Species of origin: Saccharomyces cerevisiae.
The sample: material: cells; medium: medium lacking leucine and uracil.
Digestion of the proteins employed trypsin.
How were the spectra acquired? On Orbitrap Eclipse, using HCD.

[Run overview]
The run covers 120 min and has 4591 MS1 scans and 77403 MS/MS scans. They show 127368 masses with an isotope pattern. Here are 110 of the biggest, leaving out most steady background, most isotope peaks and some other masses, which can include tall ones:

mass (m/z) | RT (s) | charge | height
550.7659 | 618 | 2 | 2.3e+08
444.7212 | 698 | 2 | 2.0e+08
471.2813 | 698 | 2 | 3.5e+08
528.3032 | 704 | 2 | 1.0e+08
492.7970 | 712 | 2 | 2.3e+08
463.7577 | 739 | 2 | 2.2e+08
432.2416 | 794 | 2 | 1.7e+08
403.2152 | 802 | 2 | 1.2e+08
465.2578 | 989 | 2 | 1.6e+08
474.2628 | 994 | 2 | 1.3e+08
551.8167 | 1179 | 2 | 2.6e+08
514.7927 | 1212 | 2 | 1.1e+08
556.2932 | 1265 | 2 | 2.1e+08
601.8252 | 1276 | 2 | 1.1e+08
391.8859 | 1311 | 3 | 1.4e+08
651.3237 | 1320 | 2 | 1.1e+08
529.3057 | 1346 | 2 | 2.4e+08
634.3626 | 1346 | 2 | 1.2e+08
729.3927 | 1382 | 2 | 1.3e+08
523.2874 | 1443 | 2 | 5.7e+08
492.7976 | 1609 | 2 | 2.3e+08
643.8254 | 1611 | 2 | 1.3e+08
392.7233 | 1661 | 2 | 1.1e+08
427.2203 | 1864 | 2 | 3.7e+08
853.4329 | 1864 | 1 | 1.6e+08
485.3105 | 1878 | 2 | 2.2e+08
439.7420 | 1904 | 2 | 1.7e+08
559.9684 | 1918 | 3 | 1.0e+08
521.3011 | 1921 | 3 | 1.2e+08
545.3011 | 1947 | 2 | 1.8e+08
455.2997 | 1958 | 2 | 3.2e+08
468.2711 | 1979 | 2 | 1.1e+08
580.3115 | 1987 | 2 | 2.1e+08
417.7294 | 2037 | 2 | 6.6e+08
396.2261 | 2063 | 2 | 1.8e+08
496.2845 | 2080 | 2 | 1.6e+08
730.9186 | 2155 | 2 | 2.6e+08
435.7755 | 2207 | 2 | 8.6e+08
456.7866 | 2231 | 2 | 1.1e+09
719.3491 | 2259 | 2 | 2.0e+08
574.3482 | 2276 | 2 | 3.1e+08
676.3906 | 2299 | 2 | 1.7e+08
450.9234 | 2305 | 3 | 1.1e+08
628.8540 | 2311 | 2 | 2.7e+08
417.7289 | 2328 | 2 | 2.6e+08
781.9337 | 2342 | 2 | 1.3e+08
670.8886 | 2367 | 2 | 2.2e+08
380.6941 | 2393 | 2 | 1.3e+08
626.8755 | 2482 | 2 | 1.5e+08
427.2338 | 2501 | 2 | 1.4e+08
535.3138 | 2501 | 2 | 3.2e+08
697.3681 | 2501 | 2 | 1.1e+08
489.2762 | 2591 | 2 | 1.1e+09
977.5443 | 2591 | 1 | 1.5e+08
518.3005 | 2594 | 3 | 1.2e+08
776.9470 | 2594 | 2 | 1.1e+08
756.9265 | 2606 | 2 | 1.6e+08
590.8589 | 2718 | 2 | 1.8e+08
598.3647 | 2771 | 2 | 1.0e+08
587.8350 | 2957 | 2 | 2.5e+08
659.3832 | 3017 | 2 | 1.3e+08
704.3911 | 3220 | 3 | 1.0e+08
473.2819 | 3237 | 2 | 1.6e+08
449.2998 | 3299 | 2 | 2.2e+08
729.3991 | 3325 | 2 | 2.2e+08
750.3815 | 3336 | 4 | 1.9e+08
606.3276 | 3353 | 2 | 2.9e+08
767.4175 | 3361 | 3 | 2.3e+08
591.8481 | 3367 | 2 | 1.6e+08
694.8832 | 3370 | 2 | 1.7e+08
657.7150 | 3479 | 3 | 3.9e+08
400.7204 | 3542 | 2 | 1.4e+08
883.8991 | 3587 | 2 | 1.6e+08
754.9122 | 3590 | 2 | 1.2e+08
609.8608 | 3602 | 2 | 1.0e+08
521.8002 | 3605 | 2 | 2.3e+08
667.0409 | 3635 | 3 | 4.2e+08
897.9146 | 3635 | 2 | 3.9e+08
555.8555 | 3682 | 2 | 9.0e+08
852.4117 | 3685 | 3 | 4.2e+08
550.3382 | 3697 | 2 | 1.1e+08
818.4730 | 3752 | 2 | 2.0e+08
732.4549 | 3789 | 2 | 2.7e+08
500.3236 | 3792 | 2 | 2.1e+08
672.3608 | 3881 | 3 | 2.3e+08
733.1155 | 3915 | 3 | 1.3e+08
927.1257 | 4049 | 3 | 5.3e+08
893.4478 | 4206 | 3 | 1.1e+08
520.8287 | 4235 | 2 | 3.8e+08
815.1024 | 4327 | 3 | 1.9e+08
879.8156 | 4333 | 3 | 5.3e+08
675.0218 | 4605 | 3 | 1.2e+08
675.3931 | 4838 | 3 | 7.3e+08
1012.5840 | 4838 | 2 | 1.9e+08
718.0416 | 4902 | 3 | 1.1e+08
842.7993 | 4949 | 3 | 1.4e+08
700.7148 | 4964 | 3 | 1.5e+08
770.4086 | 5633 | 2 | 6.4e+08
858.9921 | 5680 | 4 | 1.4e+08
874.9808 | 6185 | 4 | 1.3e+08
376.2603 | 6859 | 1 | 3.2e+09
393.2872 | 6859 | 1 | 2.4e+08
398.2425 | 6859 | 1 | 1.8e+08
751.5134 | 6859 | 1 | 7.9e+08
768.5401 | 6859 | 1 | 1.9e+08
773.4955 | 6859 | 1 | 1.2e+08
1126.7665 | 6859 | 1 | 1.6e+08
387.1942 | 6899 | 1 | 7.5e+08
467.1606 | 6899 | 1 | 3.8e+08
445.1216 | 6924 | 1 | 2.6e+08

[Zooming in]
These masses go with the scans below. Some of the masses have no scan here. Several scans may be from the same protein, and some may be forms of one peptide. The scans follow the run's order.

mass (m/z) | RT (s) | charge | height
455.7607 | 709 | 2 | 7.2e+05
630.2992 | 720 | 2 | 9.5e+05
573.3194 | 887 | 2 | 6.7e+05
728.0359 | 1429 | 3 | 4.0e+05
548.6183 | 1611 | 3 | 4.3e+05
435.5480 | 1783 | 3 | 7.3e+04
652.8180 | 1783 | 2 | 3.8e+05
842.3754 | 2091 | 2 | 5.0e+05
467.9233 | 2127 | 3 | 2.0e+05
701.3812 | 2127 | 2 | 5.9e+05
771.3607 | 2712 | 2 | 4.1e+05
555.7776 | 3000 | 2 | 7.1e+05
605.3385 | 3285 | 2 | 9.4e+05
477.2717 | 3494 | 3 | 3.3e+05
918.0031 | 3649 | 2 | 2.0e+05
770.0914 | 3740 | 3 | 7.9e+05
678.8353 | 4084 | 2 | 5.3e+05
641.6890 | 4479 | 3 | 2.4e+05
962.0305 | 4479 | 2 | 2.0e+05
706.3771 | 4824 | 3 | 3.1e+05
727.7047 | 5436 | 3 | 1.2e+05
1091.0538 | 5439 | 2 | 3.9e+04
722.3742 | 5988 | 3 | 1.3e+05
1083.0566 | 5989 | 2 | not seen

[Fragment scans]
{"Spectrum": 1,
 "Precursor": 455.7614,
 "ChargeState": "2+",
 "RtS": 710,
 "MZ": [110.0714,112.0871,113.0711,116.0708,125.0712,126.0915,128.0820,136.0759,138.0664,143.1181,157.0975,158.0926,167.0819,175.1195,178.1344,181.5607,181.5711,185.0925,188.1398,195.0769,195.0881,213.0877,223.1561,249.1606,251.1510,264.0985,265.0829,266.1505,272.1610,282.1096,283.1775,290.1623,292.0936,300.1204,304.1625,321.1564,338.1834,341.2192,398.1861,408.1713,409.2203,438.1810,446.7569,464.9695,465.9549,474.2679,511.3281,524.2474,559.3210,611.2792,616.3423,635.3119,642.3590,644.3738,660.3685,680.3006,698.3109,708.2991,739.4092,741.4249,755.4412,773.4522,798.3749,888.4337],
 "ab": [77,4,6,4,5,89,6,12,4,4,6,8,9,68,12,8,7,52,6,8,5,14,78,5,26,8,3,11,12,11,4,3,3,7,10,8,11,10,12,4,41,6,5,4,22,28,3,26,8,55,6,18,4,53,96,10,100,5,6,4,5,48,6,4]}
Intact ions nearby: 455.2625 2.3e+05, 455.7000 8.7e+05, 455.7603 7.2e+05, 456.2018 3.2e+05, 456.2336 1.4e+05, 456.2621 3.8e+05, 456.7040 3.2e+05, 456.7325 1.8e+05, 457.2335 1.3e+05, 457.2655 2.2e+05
Assignment: HITK(+42.01)VDR - confident
Source protein: SMY2 homolog 2 (SYH1, Q02875)
Annotation:
110.07 immonium H
112.09 immonium R-NH3
126.09 immonium K(ac)-NH3
143.12 immonium K(ac)
158.09 y1-NH3
175.12 y1
223.16 a2
251.15 b2
446.76 prec-H2O 2+
559.32 y4
642.36 y5-H2O
660.37 y5
755.44 y6-H2O
773.45 y6
Probable co-eluting peptide: DPSSDAYR, charge 2, m/z 455.70; its peaks: b2 213.09, b3 300.12, y2 338.18, y3 409.22, y4 524.25, y5 611.28, y6 698.31

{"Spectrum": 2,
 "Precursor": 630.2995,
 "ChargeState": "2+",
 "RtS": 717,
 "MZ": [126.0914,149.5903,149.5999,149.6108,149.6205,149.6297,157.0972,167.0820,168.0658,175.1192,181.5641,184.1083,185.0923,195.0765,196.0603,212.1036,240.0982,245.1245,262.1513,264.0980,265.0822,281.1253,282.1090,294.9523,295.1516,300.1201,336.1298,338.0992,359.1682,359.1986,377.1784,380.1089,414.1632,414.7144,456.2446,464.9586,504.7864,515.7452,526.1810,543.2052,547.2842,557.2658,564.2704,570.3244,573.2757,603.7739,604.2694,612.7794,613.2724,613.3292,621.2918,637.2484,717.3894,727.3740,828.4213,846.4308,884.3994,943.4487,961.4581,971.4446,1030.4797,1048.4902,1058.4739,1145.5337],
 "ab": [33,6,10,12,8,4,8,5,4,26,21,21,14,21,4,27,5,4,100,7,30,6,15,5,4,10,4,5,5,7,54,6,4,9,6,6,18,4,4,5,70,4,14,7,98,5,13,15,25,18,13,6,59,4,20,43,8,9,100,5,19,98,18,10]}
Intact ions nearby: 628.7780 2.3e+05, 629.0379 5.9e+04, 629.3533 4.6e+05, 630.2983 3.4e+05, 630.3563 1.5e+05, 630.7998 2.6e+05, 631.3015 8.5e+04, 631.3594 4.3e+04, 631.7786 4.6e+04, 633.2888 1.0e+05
Assignment: NPTK(+42.01)QEEESR - tentative
Source protein: SMY2 homolog 2 (SYH1, Q02875), if the peptide is right
Annotation:
126.09 immonium K(ac)-NH3
175.12 y1
184.11 a2
195.08 b2-NH3
212.10 b2
245.12 y2-NH3
262.15 y2
515.75 y8-H2O 2+
564.27 y9-H2O 2+
573.28 y9 2+
621.29 prec-H2O 2+
1030.48 y8-H2O
1048.49 y8

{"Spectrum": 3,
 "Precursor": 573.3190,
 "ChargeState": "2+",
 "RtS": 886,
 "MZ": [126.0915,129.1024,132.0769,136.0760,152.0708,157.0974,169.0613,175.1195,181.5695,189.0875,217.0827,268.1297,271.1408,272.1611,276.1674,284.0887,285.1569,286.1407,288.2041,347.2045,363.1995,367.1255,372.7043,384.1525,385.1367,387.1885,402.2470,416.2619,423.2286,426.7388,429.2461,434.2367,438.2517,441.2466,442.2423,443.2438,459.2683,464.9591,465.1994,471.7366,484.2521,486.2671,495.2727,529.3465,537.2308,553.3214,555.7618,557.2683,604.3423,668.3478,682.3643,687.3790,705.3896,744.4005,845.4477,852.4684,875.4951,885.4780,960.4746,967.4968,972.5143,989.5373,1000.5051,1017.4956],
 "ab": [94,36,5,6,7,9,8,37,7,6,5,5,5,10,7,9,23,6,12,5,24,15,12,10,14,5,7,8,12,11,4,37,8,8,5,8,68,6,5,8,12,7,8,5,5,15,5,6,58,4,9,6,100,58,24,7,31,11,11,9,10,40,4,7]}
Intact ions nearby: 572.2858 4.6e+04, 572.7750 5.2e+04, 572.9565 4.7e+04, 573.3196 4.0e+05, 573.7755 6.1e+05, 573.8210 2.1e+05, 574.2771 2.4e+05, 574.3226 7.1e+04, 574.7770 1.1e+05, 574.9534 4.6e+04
Assignment: GVNK(+42.01)TK(+42.01)ASTR - fairly confident
Source protein: Putative ATP-dependent RNA helicase YLR419W (YLR419W, Q06698)
Annotation:
126.09 immonium K(ac)-NH3
129.10 a2
157.10 b2
175.12 y1
189.09 int ST
271.14 b3
272.16 int K(+42.01)T
276.17 y2
285.16 int NK(+42.01)
363.20 y3
429.25 y7-H2O 2+
434.24 y4
438.25 y7 2+
441.25 b4
486.27 b9 2+
495.27 y8 2+
604.34 y5
687.38 y6-H2O
705.39 y6
875.50 y7
972.51 y8-NH3
989.54 y8

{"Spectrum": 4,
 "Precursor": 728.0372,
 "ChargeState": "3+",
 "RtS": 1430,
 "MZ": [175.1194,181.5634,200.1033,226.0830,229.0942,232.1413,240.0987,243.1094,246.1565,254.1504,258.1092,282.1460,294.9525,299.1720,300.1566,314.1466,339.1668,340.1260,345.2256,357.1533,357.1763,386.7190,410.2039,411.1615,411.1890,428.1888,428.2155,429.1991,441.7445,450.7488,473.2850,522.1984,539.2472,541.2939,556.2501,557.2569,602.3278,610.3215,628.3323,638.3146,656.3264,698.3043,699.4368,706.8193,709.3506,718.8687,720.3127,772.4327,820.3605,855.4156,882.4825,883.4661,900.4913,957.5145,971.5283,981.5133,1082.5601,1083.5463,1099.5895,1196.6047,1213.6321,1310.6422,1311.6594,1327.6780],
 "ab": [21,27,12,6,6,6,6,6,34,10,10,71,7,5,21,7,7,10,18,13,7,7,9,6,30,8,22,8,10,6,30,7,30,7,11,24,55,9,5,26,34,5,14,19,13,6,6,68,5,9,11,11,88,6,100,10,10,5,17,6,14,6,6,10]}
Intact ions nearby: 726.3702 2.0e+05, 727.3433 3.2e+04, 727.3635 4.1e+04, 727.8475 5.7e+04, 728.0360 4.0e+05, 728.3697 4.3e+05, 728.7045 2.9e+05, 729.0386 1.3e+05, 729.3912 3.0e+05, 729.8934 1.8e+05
Assignment: EK(+42.01)EQVAQNNQAQK(+42.01)EQVAR - fairly confident
Source protein: Putative ATP-dependent RNA helicase YLR419W (YLR419W, Q06698)
Annotation:
175.12 y1
200.10 int AQ
229.09 int NN
240.10 int EQ-H2O
243.11 int QN
246.16 y2
258.11 int EQ
282.15 b2-H2O
299.17 int QK(+42.01)
300.16 b2
314.15 int AQN
339.17 int EQV-H2O
345.23 y3
357.15 int QNN
357.18 int EQV
386.72 y6 2+
411.19 b3-H2O
428.19 int AQNN
428.22 b7 2+
429.20 b3
441.74 y7-H2O 2+
450.75 y7 2+
473.29 y4
539.25 b4-H2O
541.29 y9-H2O 2+
557.26 b4
602.33 y5
628.33 a5
638.31 b5-H2O
656.33 b5
709.35 b6-H2O
772.43 y6
855.42 b7
882.48 y7-H2O
883.47 y7-NH3
900.49 y7
971.53 y8
1082.56 y9-NH3
1099.59 y9
1196.60 y10-NH3
1213.63 y10
1310.64 y11-NH3
1327.68 y11

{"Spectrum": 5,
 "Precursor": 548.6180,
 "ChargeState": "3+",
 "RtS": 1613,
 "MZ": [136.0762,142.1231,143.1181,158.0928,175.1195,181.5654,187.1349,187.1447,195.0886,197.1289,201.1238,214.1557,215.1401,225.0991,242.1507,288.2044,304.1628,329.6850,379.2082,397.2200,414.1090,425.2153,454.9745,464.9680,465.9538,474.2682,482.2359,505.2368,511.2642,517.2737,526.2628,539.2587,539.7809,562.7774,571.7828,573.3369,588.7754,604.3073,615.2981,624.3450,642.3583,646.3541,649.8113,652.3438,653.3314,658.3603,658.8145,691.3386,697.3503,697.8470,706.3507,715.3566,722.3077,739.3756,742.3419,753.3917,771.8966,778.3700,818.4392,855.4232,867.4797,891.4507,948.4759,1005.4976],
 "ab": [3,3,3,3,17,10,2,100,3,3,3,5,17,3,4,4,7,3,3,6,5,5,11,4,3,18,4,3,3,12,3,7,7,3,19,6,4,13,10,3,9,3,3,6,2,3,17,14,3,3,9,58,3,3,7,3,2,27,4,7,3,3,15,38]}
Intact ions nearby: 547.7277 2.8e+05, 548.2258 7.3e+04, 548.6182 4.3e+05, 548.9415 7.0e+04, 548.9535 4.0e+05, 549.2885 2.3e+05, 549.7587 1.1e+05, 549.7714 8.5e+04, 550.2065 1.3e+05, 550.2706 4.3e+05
Assignment: TILSSHGGISSSGK(+42.01)DR - confident
Source protein: Putative ATP-dependent RNA helicase YLR419W (YLR419W, Q06698)
Annotation:
143.12 immonium K(ac)
158.09 y1-NH3
175.12 y1
187.14 a2
195.09 int HG
197.13 b2-H2O
201.12 int LS
215.14 b2
225.10 int SH
517.27 y4
562.78 y11-H2O 2+
571.78 y11 2+
604.31 y5
615.30 y12 2+
649.81 y13-H2O 2+
658.81 y13 2+
691.34 y6
706.35 y14-H2O 2+
715.36 y14 2+
753.39 b8
771.90 y15 2+
778.37 y7
891.45 y8
948.48 y9
1005.50 y10
Probable co-eluting peptide: QIISETYSR, charge 2, m/z 548.79; its peaks: b2 242.15, y3 425.22, y4 526.26, y6 742.34, y7 855.42

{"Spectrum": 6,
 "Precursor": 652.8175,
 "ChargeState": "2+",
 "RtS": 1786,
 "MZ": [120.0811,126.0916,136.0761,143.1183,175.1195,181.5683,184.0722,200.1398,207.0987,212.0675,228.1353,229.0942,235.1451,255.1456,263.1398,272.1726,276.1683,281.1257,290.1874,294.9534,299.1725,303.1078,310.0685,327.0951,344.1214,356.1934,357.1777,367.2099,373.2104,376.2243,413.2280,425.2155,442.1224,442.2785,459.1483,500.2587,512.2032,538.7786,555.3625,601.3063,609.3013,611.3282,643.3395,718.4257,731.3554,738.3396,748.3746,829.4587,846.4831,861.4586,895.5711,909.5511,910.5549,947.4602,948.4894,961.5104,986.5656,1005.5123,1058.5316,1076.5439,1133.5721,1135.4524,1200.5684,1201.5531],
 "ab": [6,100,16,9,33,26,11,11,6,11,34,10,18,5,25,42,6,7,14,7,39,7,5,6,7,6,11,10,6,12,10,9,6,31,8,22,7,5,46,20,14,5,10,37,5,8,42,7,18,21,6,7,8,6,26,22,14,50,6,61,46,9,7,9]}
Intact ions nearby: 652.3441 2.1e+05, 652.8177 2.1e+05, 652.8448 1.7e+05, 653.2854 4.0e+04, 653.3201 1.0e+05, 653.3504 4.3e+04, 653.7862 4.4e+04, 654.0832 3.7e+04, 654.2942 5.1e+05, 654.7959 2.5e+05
Assignment: NNDDQYLK(+42.01)PR - confident
Source protein: Putative ATP-dependent RNA helicase YLR419W (YLR419W, Q06698)
Annotation:
126.09 immonium K(ac)-NH3
136.08 immonium Y
143.12 immonium K(ac)
175.12 y1
212.07 b2-NH3
229.09 b2
255.15 y2-NH3
272.17 y2
327.10 b3-NH3
344.12 b3
442.12 b4-NH3
442.28 y3
459.15 b4
538.78 y8 2+
555.36 y4
718.43 y5
829.46 y6-NH3
846.48 y6
961.51 y7
1058.53 y8-H2O
1076.54 y8

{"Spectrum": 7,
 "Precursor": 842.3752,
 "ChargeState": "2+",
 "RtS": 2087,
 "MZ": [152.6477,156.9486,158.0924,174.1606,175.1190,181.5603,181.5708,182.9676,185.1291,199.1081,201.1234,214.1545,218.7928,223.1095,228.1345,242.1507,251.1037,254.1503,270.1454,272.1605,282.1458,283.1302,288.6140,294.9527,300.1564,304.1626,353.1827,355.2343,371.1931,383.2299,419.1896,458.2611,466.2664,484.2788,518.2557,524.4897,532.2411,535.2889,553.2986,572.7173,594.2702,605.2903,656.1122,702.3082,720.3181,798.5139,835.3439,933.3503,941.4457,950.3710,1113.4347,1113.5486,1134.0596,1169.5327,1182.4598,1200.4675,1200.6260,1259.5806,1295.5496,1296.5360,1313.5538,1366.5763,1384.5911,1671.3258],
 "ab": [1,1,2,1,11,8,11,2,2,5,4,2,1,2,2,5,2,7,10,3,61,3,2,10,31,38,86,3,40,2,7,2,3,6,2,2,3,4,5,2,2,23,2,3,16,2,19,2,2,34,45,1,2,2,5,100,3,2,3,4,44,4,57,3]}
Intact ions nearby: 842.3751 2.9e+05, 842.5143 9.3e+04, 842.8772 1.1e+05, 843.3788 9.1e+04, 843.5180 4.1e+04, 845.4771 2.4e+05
Assignment: EK(+42.01)ALSYDDDSVDER - confident
Source protein: Putative ATP-dependent RNA helicase YLR419W (YLR419W, Q06698)
Annotation:
158.09 y1-NH3
175.12 y1
185.13 int AL
201.12 int LS
214.15 int K(+42.01)A-CO
223.11 int SY-CO
242.15 int K(+42.01)A
251.10 int SY
272.16 a2
282.15 b2-H2O
283.13 b2-NH3
300.16 b2
304.16 y2
353.18 b3-H2O
355.23 int K(+42.01)AL
371.19 b3
419.19 y3
466.27 b4-H2O
484.28 b4
518.26 y4
553.30 b5-H2O
605.29 y5
702.31 y6-H2O
720.32 y6
835.34 y7
933.35 y8-NH3
950.37 y8
1113.43 y9
1182.46 y10-H2O
1200.47 y10
1295.55 y11-H2O
1296.54 y11-NH3
1313.55 y11
1366.58 y12-H2O
1384.59 y12

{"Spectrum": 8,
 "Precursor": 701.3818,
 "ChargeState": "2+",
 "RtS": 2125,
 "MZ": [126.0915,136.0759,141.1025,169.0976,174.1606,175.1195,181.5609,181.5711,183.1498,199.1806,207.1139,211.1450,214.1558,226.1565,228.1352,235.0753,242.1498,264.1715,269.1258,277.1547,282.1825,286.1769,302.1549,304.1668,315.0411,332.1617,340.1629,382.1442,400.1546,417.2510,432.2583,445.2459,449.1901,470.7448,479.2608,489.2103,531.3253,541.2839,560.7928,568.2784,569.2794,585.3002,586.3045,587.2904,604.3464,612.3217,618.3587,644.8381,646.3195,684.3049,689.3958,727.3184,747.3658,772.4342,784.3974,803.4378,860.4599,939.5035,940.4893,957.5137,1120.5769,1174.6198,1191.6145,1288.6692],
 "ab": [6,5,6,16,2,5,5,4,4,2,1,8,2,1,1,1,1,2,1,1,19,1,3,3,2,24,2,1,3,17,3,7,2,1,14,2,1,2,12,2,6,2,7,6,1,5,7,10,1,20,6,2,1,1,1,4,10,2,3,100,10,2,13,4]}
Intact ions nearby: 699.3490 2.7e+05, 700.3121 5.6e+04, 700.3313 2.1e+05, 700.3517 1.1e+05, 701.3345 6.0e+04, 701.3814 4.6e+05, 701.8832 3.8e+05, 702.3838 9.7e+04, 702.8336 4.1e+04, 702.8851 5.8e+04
Assignment: IPAYPGNASVSK(+42.01)R - confident
Source protein: SMY2 homolog 2 (SYH1, Q02875)
Annotation:
126.09 immonium K(ac)-NH3
136.08 immonium Y
141.10 int PA-CO
169.10 int PA
175.12 y1
183.15 a2
211.15 b2
264.17 b3-H2O
269.13 int PGN
282.18 b3
332.16 int PAY
340.16 int PGNA
417.25 a4
432.26 y3
445.25 b4
470.74 y9-NH3 2+
479.26 y9 2+
531.33 y4
560.79 y10 2+
618.36 y5
644.84 y12 2+
689.40 y6
784.40 b8
803.44 y7
860.46 y8
939.50 y9-H2O
940.49 y9-NH3
957.51 y9
1120.58 y10
1191.61 y11
1288.67 y12

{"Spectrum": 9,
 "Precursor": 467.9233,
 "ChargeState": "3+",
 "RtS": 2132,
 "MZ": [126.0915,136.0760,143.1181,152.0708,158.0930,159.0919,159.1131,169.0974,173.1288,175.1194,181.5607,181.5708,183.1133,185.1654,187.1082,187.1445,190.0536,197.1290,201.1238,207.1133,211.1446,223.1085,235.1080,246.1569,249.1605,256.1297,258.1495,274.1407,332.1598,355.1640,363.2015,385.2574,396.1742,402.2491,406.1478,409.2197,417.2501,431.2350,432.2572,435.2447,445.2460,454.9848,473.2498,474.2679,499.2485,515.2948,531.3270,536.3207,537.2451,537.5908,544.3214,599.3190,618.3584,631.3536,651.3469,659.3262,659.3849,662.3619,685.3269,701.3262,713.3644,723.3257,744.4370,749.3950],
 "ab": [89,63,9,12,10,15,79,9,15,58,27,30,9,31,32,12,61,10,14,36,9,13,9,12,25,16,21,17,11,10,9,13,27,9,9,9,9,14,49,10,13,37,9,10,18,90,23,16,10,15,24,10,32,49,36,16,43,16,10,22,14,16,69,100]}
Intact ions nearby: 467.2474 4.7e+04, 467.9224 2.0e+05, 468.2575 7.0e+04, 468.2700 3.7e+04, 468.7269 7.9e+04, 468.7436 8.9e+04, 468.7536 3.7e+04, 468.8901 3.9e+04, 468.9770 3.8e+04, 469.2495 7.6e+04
Same neutral mass as scan 8, at another charge and at about the same time. Shared peaks include that scan's b2, b4, y1, y3, y4 and y5.
Assignment: IPAYPGNASVSK(+42.01)R - confident
Source protein: SMY2 homolog 2 (SYH1, Q02875)
Annotation:
126.09 immonium K(ac)-NH3
136.08 immonium Y
143.12 immonium K(ac)
158.09 y1-NH3
175.12 y1
211.14 b2
417.25 a4
432.26 y3
445.25 b4
531.33 y4
599.32 b6
618.36 y5
713.36 b7

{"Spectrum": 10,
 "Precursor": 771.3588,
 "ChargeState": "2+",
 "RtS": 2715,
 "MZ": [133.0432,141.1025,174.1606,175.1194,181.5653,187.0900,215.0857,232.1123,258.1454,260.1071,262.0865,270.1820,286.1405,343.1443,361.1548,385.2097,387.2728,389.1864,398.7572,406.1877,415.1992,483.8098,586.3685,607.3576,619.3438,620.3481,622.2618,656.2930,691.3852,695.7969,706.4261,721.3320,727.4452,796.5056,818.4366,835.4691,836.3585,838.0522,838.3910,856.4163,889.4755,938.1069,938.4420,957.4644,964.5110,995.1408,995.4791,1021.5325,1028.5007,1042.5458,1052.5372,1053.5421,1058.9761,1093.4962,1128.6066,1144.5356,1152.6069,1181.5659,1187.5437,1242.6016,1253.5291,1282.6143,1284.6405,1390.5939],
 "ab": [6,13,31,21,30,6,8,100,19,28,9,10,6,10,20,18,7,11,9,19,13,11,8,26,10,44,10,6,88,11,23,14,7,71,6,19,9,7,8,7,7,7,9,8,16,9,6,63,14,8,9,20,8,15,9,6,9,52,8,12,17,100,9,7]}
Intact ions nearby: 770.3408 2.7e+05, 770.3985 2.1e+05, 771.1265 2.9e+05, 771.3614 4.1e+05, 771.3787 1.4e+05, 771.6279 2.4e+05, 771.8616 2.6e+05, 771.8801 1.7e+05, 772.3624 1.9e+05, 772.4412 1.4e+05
Assignment: C(+57.02)VTC(+57.02)GEEVGYVIR - confident
Source protein: Putative ATP-dependent RNA helicase YLR419W (YLR419W, Q06698)
Annotation:
133.04 a1
175.12 y1
232.11 a2
260.11 b2
262.09 int TC(+57.02)
286.14 int EVG
343.14 b3-H2O
361.15 b3
387.27 y3
607.36 y5
706.43 y6
818.44 y7-NH3
835.47 y7
964.51 y8
1021.53 y9
1181.57 y10
1282.61 y11

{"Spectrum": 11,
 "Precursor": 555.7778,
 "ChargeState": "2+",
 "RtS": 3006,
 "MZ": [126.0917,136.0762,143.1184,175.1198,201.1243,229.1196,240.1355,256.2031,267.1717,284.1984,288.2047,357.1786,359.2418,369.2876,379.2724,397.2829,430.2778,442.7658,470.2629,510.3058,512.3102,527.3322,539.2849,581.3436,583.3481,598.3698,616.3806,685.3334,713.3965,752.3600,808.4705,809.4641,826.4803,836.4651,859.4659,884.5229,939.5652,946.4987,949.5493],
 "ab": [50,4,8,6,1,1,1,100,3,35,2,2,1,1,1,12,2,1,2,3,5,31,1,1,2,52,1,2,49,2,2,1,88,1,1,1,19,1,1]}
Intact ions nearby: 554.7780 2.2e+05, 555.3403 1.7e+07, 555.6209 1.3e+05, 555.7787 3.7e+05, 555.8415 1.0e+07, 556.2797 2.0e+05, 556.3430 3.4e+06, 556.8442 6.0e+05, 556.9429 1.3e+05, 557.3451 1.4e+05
Assignment: ASSLDDFISR - doubtful
Source protein: SMY2 homolog 2 (SYH1, Q02875), if the peptide is right
Annotation:
175.12 y1
752.36 y6

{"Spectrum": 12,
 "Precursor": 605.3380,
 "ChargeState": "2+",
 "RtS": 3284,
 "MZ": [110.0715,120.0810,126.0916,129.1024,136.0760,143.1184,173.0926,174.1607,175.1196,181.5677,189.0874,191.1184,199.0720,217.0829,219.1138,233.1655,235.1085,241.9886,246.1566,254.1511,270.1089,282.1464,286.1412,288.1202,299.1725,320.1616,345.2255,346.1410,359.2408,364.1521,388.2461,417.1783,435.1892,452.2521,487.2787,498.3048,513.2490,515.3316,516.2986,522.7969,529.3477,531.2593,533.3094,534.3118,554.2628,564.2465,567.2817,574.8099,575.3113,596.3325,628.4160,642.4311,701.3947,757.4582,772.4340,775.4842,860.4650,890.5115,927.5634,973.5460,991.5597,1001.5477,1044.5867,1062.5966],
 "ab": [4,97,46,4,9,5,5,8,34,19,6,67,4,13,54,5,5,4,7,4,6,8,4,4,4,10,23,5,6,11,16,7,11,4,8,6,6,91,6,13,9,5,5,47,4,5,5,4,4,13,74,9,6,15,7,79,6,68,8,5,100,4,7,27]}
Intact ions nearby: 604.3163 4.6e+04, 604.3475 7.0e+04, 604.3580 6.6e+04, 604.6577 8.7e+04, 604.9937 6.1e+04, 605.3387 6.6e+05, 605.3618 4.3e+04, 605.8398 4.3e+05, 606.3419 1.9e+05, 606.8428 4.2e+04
Assignment: FATDFIK(+42.01)K(+42.01)R - fairly confident
Source protein: SMY2 homolog 2 (SYH1, Q02875)
Annotation:
120.08 immonium F
126.09 immonium K(ac)-NH3
143.12 immonium K(ac)
173.09 int AT
175.12 y1
189.09 int TD-CO
191.12 a2
199.07 int TD-H2O
217.08 int TD
219.11 b2
270.11 int ATD-H2O
288.12 int ATD
320.16 b3
345.23 y2
346.14 int TDF-H2O
364.15 int TDF
388.25 y5 2+
417.18 b4-H2O
435.19 b4
487.28 y7-H2O 2+
498.30 y3-NH3
515.33 y3
522.80 y8-H2O 2+
564.25 b5-H2O
596.33 prec-H2O 2+
628.42 y4
775.48 y5
890.51 y6
973.55 y7-H2O
991.56 y7
1044.59 y8-H2O
1062.60 y8

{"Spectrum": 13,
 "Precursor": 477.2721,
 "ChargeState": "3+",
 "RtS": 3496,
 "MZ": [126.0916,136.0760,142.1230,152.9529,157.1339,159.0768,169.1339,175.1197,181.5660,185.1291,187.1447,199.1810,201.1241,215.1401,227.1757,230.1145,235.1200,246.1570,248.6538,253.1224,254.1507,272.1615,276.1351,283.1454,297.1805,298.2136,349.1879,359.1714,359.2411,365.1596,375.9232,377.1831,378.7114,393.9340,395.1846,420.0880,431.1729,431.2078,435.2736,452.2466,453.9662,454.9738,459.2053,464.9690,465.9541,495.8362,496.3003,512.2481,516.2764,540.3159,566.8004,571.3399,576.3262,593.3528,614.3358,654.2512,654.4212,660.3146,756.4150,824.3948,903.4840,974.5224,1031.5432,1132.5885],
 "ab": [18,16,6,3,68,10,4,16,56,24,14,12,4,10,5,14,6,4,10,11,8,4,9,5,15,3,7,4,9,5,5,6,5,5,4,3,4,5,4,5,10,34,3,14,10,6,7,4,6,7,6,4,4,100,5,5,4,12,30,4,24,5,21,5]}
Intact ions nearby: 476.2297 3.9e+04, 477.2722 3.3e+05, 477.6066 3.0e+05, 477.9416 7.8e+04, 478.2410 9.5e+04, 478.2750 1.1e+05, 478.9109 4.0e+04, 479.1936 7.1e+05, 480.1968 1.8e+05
Assignment: AILTGAFYPHIAR - confident
Source protein: Putative ATP-dependent RNA helicase YLR419W (YLR419W, Q06698)
Annotation:
136.08 immonium Y
157.13 a2
159.08 int TG
175.12 y1
185.13 b2
187.14 int LT-CO
199.18 int IL-CO
215.14 int LT
227.18 int IL
230.11 int TGA
235.12 int PH
246.16 y2
248.65 y4 2+
254.15 int LTG-H2O
272.16 int LTG
276.14 int GAF
297.18 y5 2+
298.21 b3
359.24 y3
377.18 int TGAF
378.71 y6 2+
452.25 y7 2+
496.30 y4
516.28 y9 2+
566.80 y10 2+
576.33 y5-NH3
593.35 y5
614.34 y11-H2O 2+
756.42 y6
903.48 y7
974.52 y8
1031.54 y9
1132.59 y10

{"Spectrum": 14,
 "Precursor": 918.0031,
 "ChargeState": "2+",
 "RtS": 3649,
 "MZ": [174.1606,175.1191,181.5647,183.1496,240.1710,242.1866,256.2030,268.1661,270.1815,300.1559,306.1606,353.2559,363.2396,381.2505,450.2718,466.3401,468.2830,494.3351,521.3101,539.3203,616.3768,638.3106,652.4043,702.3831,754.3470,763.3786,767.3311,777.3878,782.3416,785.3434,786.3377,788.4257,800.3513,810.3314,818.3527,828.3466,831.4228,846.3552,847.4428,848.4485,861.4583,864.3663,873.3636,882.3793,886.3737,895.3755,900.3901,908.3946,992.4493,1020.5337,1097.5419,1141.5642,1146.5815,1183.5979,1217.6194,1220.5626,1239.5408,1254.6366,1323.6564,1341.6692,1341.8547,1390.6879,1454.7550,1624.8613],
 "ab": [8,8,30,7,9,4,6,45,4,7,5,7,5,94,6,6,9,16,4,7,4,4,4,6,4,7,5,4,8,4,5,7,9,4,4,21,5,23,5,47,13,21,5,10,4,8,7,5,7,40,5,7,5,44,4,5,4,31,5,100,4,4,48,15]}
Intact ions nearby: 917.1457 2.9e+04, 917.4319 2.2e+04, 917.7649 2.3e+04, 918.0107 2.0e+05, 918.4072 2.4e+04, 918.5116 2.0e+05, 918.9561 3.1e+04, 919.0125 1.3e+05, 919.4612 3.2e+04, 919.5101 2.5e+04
Assignment: IPK(+42.01)ISAYTAPLSTTSSR - confident
Source protein: SMY2 homolog 2 (SYH1, Q02875)
Annotation:
175.12 y1
183.15 a2
240.17 int PK(+42.01)-CO
268.17 int PK(+42.01)
353.26 a3
363.24 b3-H2O
381.25 b3
466.34 a4
468.28 int PK(+42.01)IS
494.34 b4
539.32 int PK(+42.01)ISA
638.31 y6
652.40 b6
702.38 int PK(+42.01)ISAY
831.42 y8-NH3
848.45 y8
861.46 y16 2+
1020.53 y10
1183.60 y11
1254.64 y12
1323.66 y13-H2O
1341.67 y13
1454.76 y14
1624.86 y15

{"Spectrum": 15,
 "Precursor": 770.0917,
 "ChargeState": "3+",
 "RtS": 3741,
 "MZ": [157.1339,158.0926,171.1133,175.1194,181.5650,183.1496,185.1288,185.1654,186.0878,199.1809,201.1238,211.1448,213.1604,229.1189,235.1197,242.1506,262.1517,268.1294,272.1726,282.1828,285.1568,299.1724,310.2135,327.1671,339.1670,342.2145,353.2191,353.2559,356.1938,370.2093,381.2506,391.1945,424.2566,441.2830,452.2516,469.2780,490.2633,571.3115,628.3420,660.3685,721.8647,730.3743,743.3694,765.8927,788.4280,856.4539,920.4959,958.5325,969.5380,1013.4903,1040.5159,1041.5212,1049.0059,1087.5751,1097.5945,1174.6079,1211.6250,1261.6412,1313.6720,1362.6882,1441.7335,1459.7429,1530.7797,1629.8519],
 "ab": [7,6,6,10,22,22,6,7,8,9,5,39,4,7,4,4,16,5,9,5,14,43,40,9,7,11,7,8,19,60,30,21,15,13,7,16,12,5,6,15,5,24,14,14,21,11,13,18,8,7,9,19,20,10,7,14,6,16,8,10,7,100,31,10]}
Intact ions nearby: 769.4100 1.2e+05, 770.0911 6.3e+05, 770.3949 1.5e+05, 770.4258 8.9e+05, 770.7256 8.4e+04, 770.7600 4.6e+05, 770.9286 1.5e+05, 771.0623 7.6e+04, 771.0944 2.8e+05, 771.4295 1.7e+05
Assignment: ALNAVPLVAPTSSEK(+42.01)QK(+42.01)VESR - fairly confident
Source protein: SMY2 homolog 2 (SYH1, Q02875)
Annotation:
157.13 a2
158.09 y1-NH3
171.11 int AV
175.12 y1
183.15 int PL-CO
185.13 b2
185.17 int LV-CO
186.09 int NA
201.12 int VE-CO
211.14 int PL
213.16 int LV
229.12 int VE
262.15 y2
285.16 int NAV
299.17 b3
310.21 int VPL
342.21 a4
370.21 b4
381.25 int AVPL
391.19 y3
441.28 a5
452.25 b5-NH3
469.28 b5
490.26 y4
660.37 y5
721.86 y12-NH3 2+
730.37 y12 2+
765.89 y13 2+
788.43 y6
920.50 y16 2+
958.53 y7
1087.58 y8
1174.61 y9
1261.64 y10
1362.69 y11
1441.73 y12-H2O
1459.74 y12
1530.78 y13
1629.85 y14

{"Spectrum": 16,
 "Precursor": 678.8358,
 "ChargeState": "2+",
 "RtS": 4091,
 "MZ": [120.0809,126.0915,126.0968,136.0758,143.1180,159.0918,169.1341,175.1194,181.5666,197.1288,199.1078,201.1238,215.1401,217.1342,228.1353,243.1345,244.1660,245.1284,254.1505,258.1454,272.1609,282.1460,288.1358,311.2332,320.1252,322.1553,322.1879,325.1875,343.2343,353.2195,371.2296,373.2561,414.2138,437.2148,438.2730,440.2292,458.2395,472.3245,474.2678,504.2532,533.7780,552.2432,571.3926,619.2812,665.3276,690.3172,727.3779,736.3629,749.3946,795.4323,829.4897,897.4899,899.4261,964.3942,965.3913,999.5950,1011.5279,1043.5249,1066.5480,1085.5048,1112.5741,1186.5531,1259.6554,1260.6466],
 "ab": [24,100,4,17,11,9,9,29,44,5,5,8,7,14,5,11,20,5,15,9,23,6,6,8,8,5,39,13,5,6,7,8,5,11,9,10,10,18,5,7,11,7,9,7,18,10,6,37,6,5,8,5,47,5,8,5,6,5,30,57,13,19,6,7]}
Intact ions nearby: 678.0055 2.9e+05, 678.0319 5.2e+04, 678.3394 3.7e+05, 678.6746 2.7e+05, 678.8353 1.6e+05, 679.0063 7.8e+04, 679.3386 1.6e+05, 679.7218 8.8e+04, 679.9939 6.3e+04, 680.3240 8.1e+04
Assignment: K(+42.01)TWYALDDFR - confident
Source protein: Putative ATP-dependent RNA helicase YLR419W (YLR419W, Q06698)
Annotation:
120.08 immonium F
126.09 immonium K(ac)-NH3
136.08 immonium Y
143.12 a1
159.09 immonium W
175.12 y1
244.17 a2
254.15 b2-H2O
272.16 b2
288.14 int TW
322.19 y2
437.21 y3
440.23 b3-H2O
458.24 b3
552.24 y4
665.33 y5
736.36 y6
899.43 y7
1085.50 y8
1186.55 y9

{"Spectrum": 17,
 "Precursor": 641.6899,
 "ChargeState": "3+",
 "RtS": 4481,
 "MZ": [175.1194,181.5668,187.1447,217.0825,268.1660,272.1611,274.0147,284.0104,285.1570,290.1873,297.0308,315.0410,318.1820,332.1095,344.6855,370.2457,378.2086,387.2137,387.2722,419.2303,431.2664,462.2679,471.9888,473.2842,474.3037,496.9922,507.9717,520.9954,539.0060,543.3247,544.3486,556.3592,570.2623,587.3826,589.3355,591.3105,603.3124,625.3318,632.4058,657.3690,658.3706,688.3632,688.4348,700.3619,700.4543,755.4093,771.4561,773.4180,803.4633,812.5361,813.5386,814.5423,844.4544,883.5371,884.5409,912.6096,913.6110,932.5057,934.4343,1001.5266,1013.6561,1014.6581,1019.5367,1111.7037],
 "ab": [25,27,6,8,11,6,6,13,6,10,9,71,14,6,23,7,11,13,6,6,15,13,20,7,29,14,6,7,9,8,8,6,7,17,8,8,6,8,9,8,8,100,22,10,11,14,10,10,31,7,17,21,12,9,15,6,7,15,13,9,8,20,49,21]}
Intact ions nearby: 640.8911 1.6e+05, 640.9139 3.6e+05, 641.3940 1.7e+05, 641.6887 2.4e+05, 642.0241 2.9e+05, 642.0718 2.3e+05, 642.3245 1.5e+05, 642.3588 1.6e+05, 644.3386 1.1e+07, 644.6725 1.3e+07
Assignment: K(+42.01)FTK(+42.01)TTISEDTLSVLR - fairly confident
Source protein: Putative ATP-dependent RNA helicase YLR419W (YLR419W, Q06698)
Annotation:
175.12 y1
290.19 a2
318.18 b2
332.11 int SED
370.25 y3-NH3
387.21 b6-H2O 2+
387.27 y3
419.23 b3
474.30 y4
587.38 y5
589.34 b4
688.43 y6
773.42 b6-H2O
803.46 y7
932.51 y8
1001.53 y9-H2O
1019.54 y9

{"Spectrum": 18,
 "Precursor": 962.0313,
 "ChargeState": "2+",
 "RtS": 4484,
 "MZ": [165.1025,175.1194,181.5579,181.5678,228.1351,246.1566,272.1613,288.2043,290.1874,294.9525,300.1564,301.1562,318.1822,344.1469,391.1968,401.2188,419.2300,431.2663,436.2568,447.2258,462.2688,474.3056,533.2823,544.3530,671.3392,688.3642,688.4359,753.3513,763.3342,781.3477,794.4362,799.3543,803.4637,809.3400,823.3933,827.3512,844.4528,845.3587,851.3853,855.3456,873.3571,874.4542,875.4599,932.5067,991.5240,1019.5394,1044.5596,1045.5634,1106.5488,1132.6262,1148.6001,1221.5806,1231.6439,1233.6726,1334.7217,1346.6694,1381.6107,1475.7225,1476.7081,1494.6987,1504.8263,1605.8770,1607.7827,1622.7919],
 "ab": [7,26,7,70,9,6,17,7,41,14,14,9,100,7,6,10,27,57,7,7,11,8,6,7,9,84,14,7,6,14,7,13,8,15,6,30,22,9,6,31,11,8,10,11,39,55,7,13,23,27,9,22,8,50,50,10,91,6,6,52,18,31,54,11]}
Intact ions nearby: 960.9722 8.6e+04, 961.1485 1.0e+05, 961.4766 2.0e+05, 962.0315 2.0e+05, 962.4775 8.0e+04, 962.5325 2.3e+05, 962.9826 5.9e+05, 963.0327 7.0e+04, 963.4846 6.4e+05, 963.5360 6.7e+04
Same neutral mass as scan 17, in a different charge state and at about the same time. Shared peaks include scan 17's b2, b3, y1, y4, y6, y7, y8 and y9.
Assignment: K(+42.01)FTK(+42.01)TTISEDTLSVLR - fairly confident
Source protein: Putative ATP-dependent RNA helicase YLR419W (YLR419W, Q06698)
Annotation:
175.12 y1
288.20 y2
290.19 a2
301.16 b2-NH3
318.18 b2
401.22 b3-H2O
419.23 b3
474.31 y4
688.44 y6
794.44 y14-H2O 2+
803.46 y7
932.51 y8
1019.54 y9
1132.63 y10
1233.67 y11
1334.72 y12
1504.83 y13
1605.88 y14

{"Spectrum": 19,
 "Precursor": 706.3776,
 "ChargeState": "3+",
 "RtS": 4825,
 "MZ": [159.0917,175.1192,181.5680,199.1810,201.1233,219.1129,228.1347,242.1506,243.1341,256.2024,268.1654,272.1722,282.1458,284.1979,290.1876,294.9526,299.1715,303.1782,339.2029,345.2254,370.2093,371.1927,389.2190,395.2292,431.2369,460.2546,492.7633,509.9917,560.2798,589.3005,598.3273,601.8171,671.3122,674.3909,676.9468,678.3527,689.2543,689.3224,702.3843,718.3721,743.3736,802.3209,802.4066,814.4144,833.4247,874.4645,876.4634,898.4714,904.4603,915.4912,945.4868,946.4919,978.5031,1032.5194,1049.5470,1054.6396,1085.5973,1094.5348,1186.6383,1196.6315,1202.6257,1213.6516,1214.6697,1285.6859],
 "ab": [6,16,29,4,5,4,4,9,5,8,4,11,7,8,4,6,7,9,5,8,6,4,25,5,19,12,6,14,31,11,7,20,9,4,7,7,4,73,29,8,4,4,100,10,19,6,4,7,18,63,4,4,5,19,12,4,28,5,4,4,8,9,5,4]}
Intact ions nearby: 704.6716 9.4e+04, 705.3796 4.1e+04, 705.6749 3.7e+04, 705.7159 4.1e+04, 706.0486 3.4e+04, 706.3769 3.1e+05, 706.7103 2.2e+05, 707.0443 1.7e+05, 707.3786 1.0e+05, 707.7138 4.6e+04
Assignment: FAK(+42.01)AELMAQK(+42.01)LLEEQQR - leaning
Source protein: SMY2 homolog 2 (SYH1, Q02875), if the peptide is right
Annotation:
175.12 y1
219.11 b2
242.15 int AK(+42.01)
243.13 int EL
256.20 int K(+42.01)L-CO
284.20 int K(+42.01)L
299.17 int QK(+42.01)
303.18 y2
370.21 int AQK(+42.01)
371.19 int K(+42.01)AE
389.22 b3
431.24 y3
460.25 b4
560.28 y4
589.30 b5
598.33 y9-H2O 2+
601.82 b10 2+
671.31 y5-H2O
674.39 a6
689.32 y5
702.38 b6
802.41 y6
833.42 b7
876.46 a8
898.47 y7-NH3
904.46 b8
915.49 y7
1032.52 b9
1085.60 y8
1196.63 y9-NH3
1202.63 b10
1213.65 y9

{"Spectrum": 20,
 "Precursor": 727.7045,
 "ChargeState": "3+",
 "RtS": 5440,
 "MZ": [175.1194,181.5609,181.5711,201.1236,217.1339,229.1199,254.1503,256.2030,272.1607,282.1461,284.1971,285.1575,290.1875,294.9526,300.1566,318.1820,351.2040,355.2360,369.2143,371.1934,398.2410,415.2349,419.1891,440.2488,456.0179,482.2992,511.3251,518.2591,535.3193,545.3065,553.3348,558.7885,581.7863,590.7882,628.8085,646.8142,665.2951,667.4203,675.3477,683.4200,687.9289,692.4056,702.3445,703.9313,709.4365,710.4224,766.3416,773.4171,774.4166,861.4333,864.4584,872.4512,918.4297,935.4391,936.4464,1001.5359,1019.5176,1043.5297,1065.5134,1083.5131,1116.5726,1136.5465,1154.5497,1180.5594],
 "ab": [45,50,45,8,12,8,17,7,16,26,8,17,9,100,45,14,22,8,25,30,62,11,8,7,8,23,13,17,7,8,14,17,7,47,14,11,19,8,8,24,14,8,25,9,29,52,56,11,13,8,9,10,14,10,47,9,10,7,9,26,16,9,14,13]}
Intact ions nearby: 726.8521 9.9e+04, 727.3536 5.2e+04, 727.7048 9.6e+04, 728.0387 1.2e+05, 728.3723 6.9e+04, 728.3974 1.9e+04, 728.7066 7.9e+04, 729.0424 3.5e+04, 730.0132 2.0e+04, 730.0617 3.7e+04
Assignment: INK(+42.01)LFDLDPFK(+42.01)TM(+15.99)VEDR - fairly confident
Source protein: Putative ATP-dependent RNA helicase YLR419W (YLR419W, Q06698)
Annotation:
175.12 y1
398.24 b3
415.23 int PFK(+42.01)
419.19 y3
511.33 b4
518.26 y4
545.31 int NK(+42.01)LF
558.79 y9-CH4SO 2+
581.79 y9-H2O 2+
590.79 y9 2+
665.30 y5
702.34 y6-CH4SO
766.34 y6
773.42 b6
872.45 y7-CH4SO
918.43 y7-H2O
936.45 y7
1001.54 b8
1019.52 y8-CH4SO
1065.51 y8-H2O
1083.51 y8
1116.57 y9-CH4SO
1180.56 y9

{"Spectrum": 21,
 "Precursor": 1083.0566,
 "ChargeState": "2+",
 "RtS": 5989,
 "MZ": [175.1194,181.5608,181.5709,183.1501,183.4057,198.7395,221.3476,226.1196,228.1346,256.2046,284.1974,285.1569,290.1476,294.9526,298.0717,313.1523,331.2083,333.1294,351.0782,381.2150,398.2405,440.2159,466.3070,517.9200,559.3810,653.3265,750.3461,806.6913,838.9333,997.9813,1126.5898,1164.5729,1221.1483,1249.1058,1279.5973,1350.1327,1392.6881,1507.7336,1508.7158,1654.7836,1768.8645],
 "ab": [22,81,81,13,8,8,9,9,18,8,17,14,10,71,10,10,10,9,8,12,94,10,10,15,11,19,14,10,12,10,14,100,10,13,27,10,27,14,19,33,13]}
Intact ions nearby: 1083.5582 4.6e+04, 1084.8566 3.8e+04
Against scan 20, this peptide measures about 15.99 Da lighter. The peaks in common include scan 20's b3 and y1. Shifted by that mass: scan 20's y6 to 750.35, y9 to 1164.57.
Assignment: INK(+42.01)LFDLDPFK(+42.01)TMVEDR - fairly confident
Source protein: Putative ATP-dependent RNA helicase YLR419W (YLR419W, Q06698)
Annotation:
175.12 y1
228.13 b2
256.20 int K(+42.01)L-CO
284.20 int K(+42.01)L
285.16 int NK(+42.01)
290.15 y2
381.22 b3-NH3
398.24 b3
750.35 y6
1164.57 y9
1279.60 y10
1392.69 y11
1654.78 y13

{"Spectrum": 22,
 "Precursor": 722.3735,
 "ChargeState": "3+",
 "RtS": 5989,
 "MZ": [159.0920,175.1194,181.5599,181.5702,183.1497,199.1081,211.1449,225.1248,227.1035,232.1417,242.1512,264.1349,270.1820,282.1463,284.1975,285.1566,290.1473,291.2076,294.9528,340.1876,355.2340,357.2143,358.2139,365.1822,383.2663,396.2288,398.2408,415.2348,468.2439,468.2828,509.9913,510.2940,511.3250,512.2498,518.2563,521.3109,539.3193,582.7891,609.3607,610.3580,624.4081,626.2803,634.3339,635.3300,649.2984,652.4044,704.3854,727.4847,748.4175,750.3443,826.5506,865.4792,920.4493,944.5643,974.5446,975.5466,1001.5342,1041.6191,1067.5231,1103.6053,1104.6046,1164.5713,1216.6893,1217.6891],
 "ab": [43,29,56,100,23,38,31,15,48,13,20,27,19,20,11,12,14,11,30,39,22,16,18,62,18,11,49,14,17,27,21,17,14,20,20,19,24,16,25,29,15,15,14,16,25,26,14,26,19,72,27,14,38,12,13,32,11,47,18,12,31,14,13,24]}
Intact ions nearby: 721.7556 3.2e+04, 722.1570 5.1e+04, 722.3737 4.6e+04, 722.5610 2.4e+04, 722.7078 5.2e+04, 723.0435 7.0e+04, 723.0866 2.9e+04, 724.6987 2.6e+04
The same neutral mass as scan 21, in a different charge state and at about the same time. Shared peaks include scan 21's b3, y1, y2, y6 and y9.
Assignment: INK(+42.01)LFDLDPFK(+42.01)TMVEDR - fairly confident
Source protein: Putative ATP-dependent RNA helicase YLR419W (YLR419W, Q06698)
Annotation:
175.12 y1
290.15 y2
398.24 b3
511.33 b4
518.26 y4
582.79 y9 2+
649.30 y5
750.34 y6
920.45 y7
1001.53 b8
1067.52 y8
1164.57 y9

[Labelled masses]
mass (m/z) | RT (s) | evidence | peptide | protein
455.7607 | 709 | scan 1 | HITK(+42.01)VDR | SYH1
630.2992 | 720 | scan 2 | NPTK(+42.01)QEEESR (only a guess) | SYH1, if the peptide is right
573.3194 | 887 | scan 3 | GVNK(+42.01)TK(+42.01)ASTR | YLR419W
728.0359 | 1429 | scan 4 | EK(+42.01)EQVAQNNQAQK(+42.01)EQVAR | YLR419W
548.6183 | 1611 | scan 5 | TILSSHGGISSSGK(+42.01)DR | YLR419W
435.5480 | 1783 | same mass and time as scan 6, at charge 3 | NNDDQYLK(+42.01)PR | YLR419W
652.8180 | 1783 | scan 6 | NNDDQYLK(+42.01)PR | YLR419W
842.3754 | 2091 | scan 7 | EK(+42.01)ALSYDDDSVDER | YLR419W
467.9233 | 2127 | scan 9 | IPAYPGNASVSK(+42.01)R | SYH1
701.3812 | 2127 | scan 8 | IPAYPGNASVSK(+42.01)R | SYH1
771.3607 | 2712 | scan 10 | C(+57.02)VTC(+57.02)GEEVGYVIR | YLR419W
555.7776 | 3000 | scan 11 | ASSLDDFISR (only a guess) | SYH1, if the peptide is right
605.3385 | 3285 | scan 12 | FATDFIK(+42.01)K(+42.01)R | SYH1
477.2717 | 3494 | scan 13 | AILTGAFYPHIAR | YLR419W
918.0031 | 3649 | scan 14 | IPK(+42.01)ISAYTAPLSTTSSR | SYH1
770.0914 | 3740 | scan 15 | ALNAVPLVAPTSSEK(+42.01)QK(+42.01)VESR | SYH1
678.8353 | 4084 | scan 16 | K(+42.01)TWYALDDFR | YLR419W
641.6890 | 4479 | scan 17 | K(+42.01)FTK(+42.01)TTISEDTLSVLR | YLR419W
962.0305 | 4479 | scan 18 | K(+42.01)FTK(+42.01)TTISEDTLSVLR | YLR419W
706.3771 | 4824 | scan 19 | FAK(+42.01)AELMAQK(+42.01)LLEEQQR (uncertain) | SYH1, if the peptide is right
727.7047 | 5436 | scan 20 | INK(+42.01)LFDLDPFK(+42.01)TM(+15.99)VEDR | YLR419W
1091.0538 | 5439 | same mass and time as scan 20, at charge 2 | INK(+42.01)LFDLDPFK(+42.01)TM(+15.99)VEDR | YLR419W
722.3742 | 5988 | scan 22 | INK(+42.01)LFDLDPFK(+42.01)TMVEDR | YLR419W
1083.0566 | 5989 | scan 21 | INK(+42.01)LFDLDPFK(+42.01)TMVEDR | YLR419W

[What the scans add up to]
- Scans 1, 8, 9, 12, 14 and 15: 5 peptides of SMY2 homolog 2 (SYH1, Q02875). These scans cover residues 228-248, 290-313, 734-746 and 801-809 of its 849 residues. Scans 2, 11 and 19 may belong here too.
- Scans 3, 4, 5, 6, 7, 10, 13, 16, 17, 18, 20, 21 and 22: 10 peptides of Putative ATP-dependent RNA helicase YLR419W (YLR419W, Q06698). These scans cover residues 163-172, 183-199, 206-239, 567-582, 679-701, 807-830 and 1207-1219 of its 1435 residues.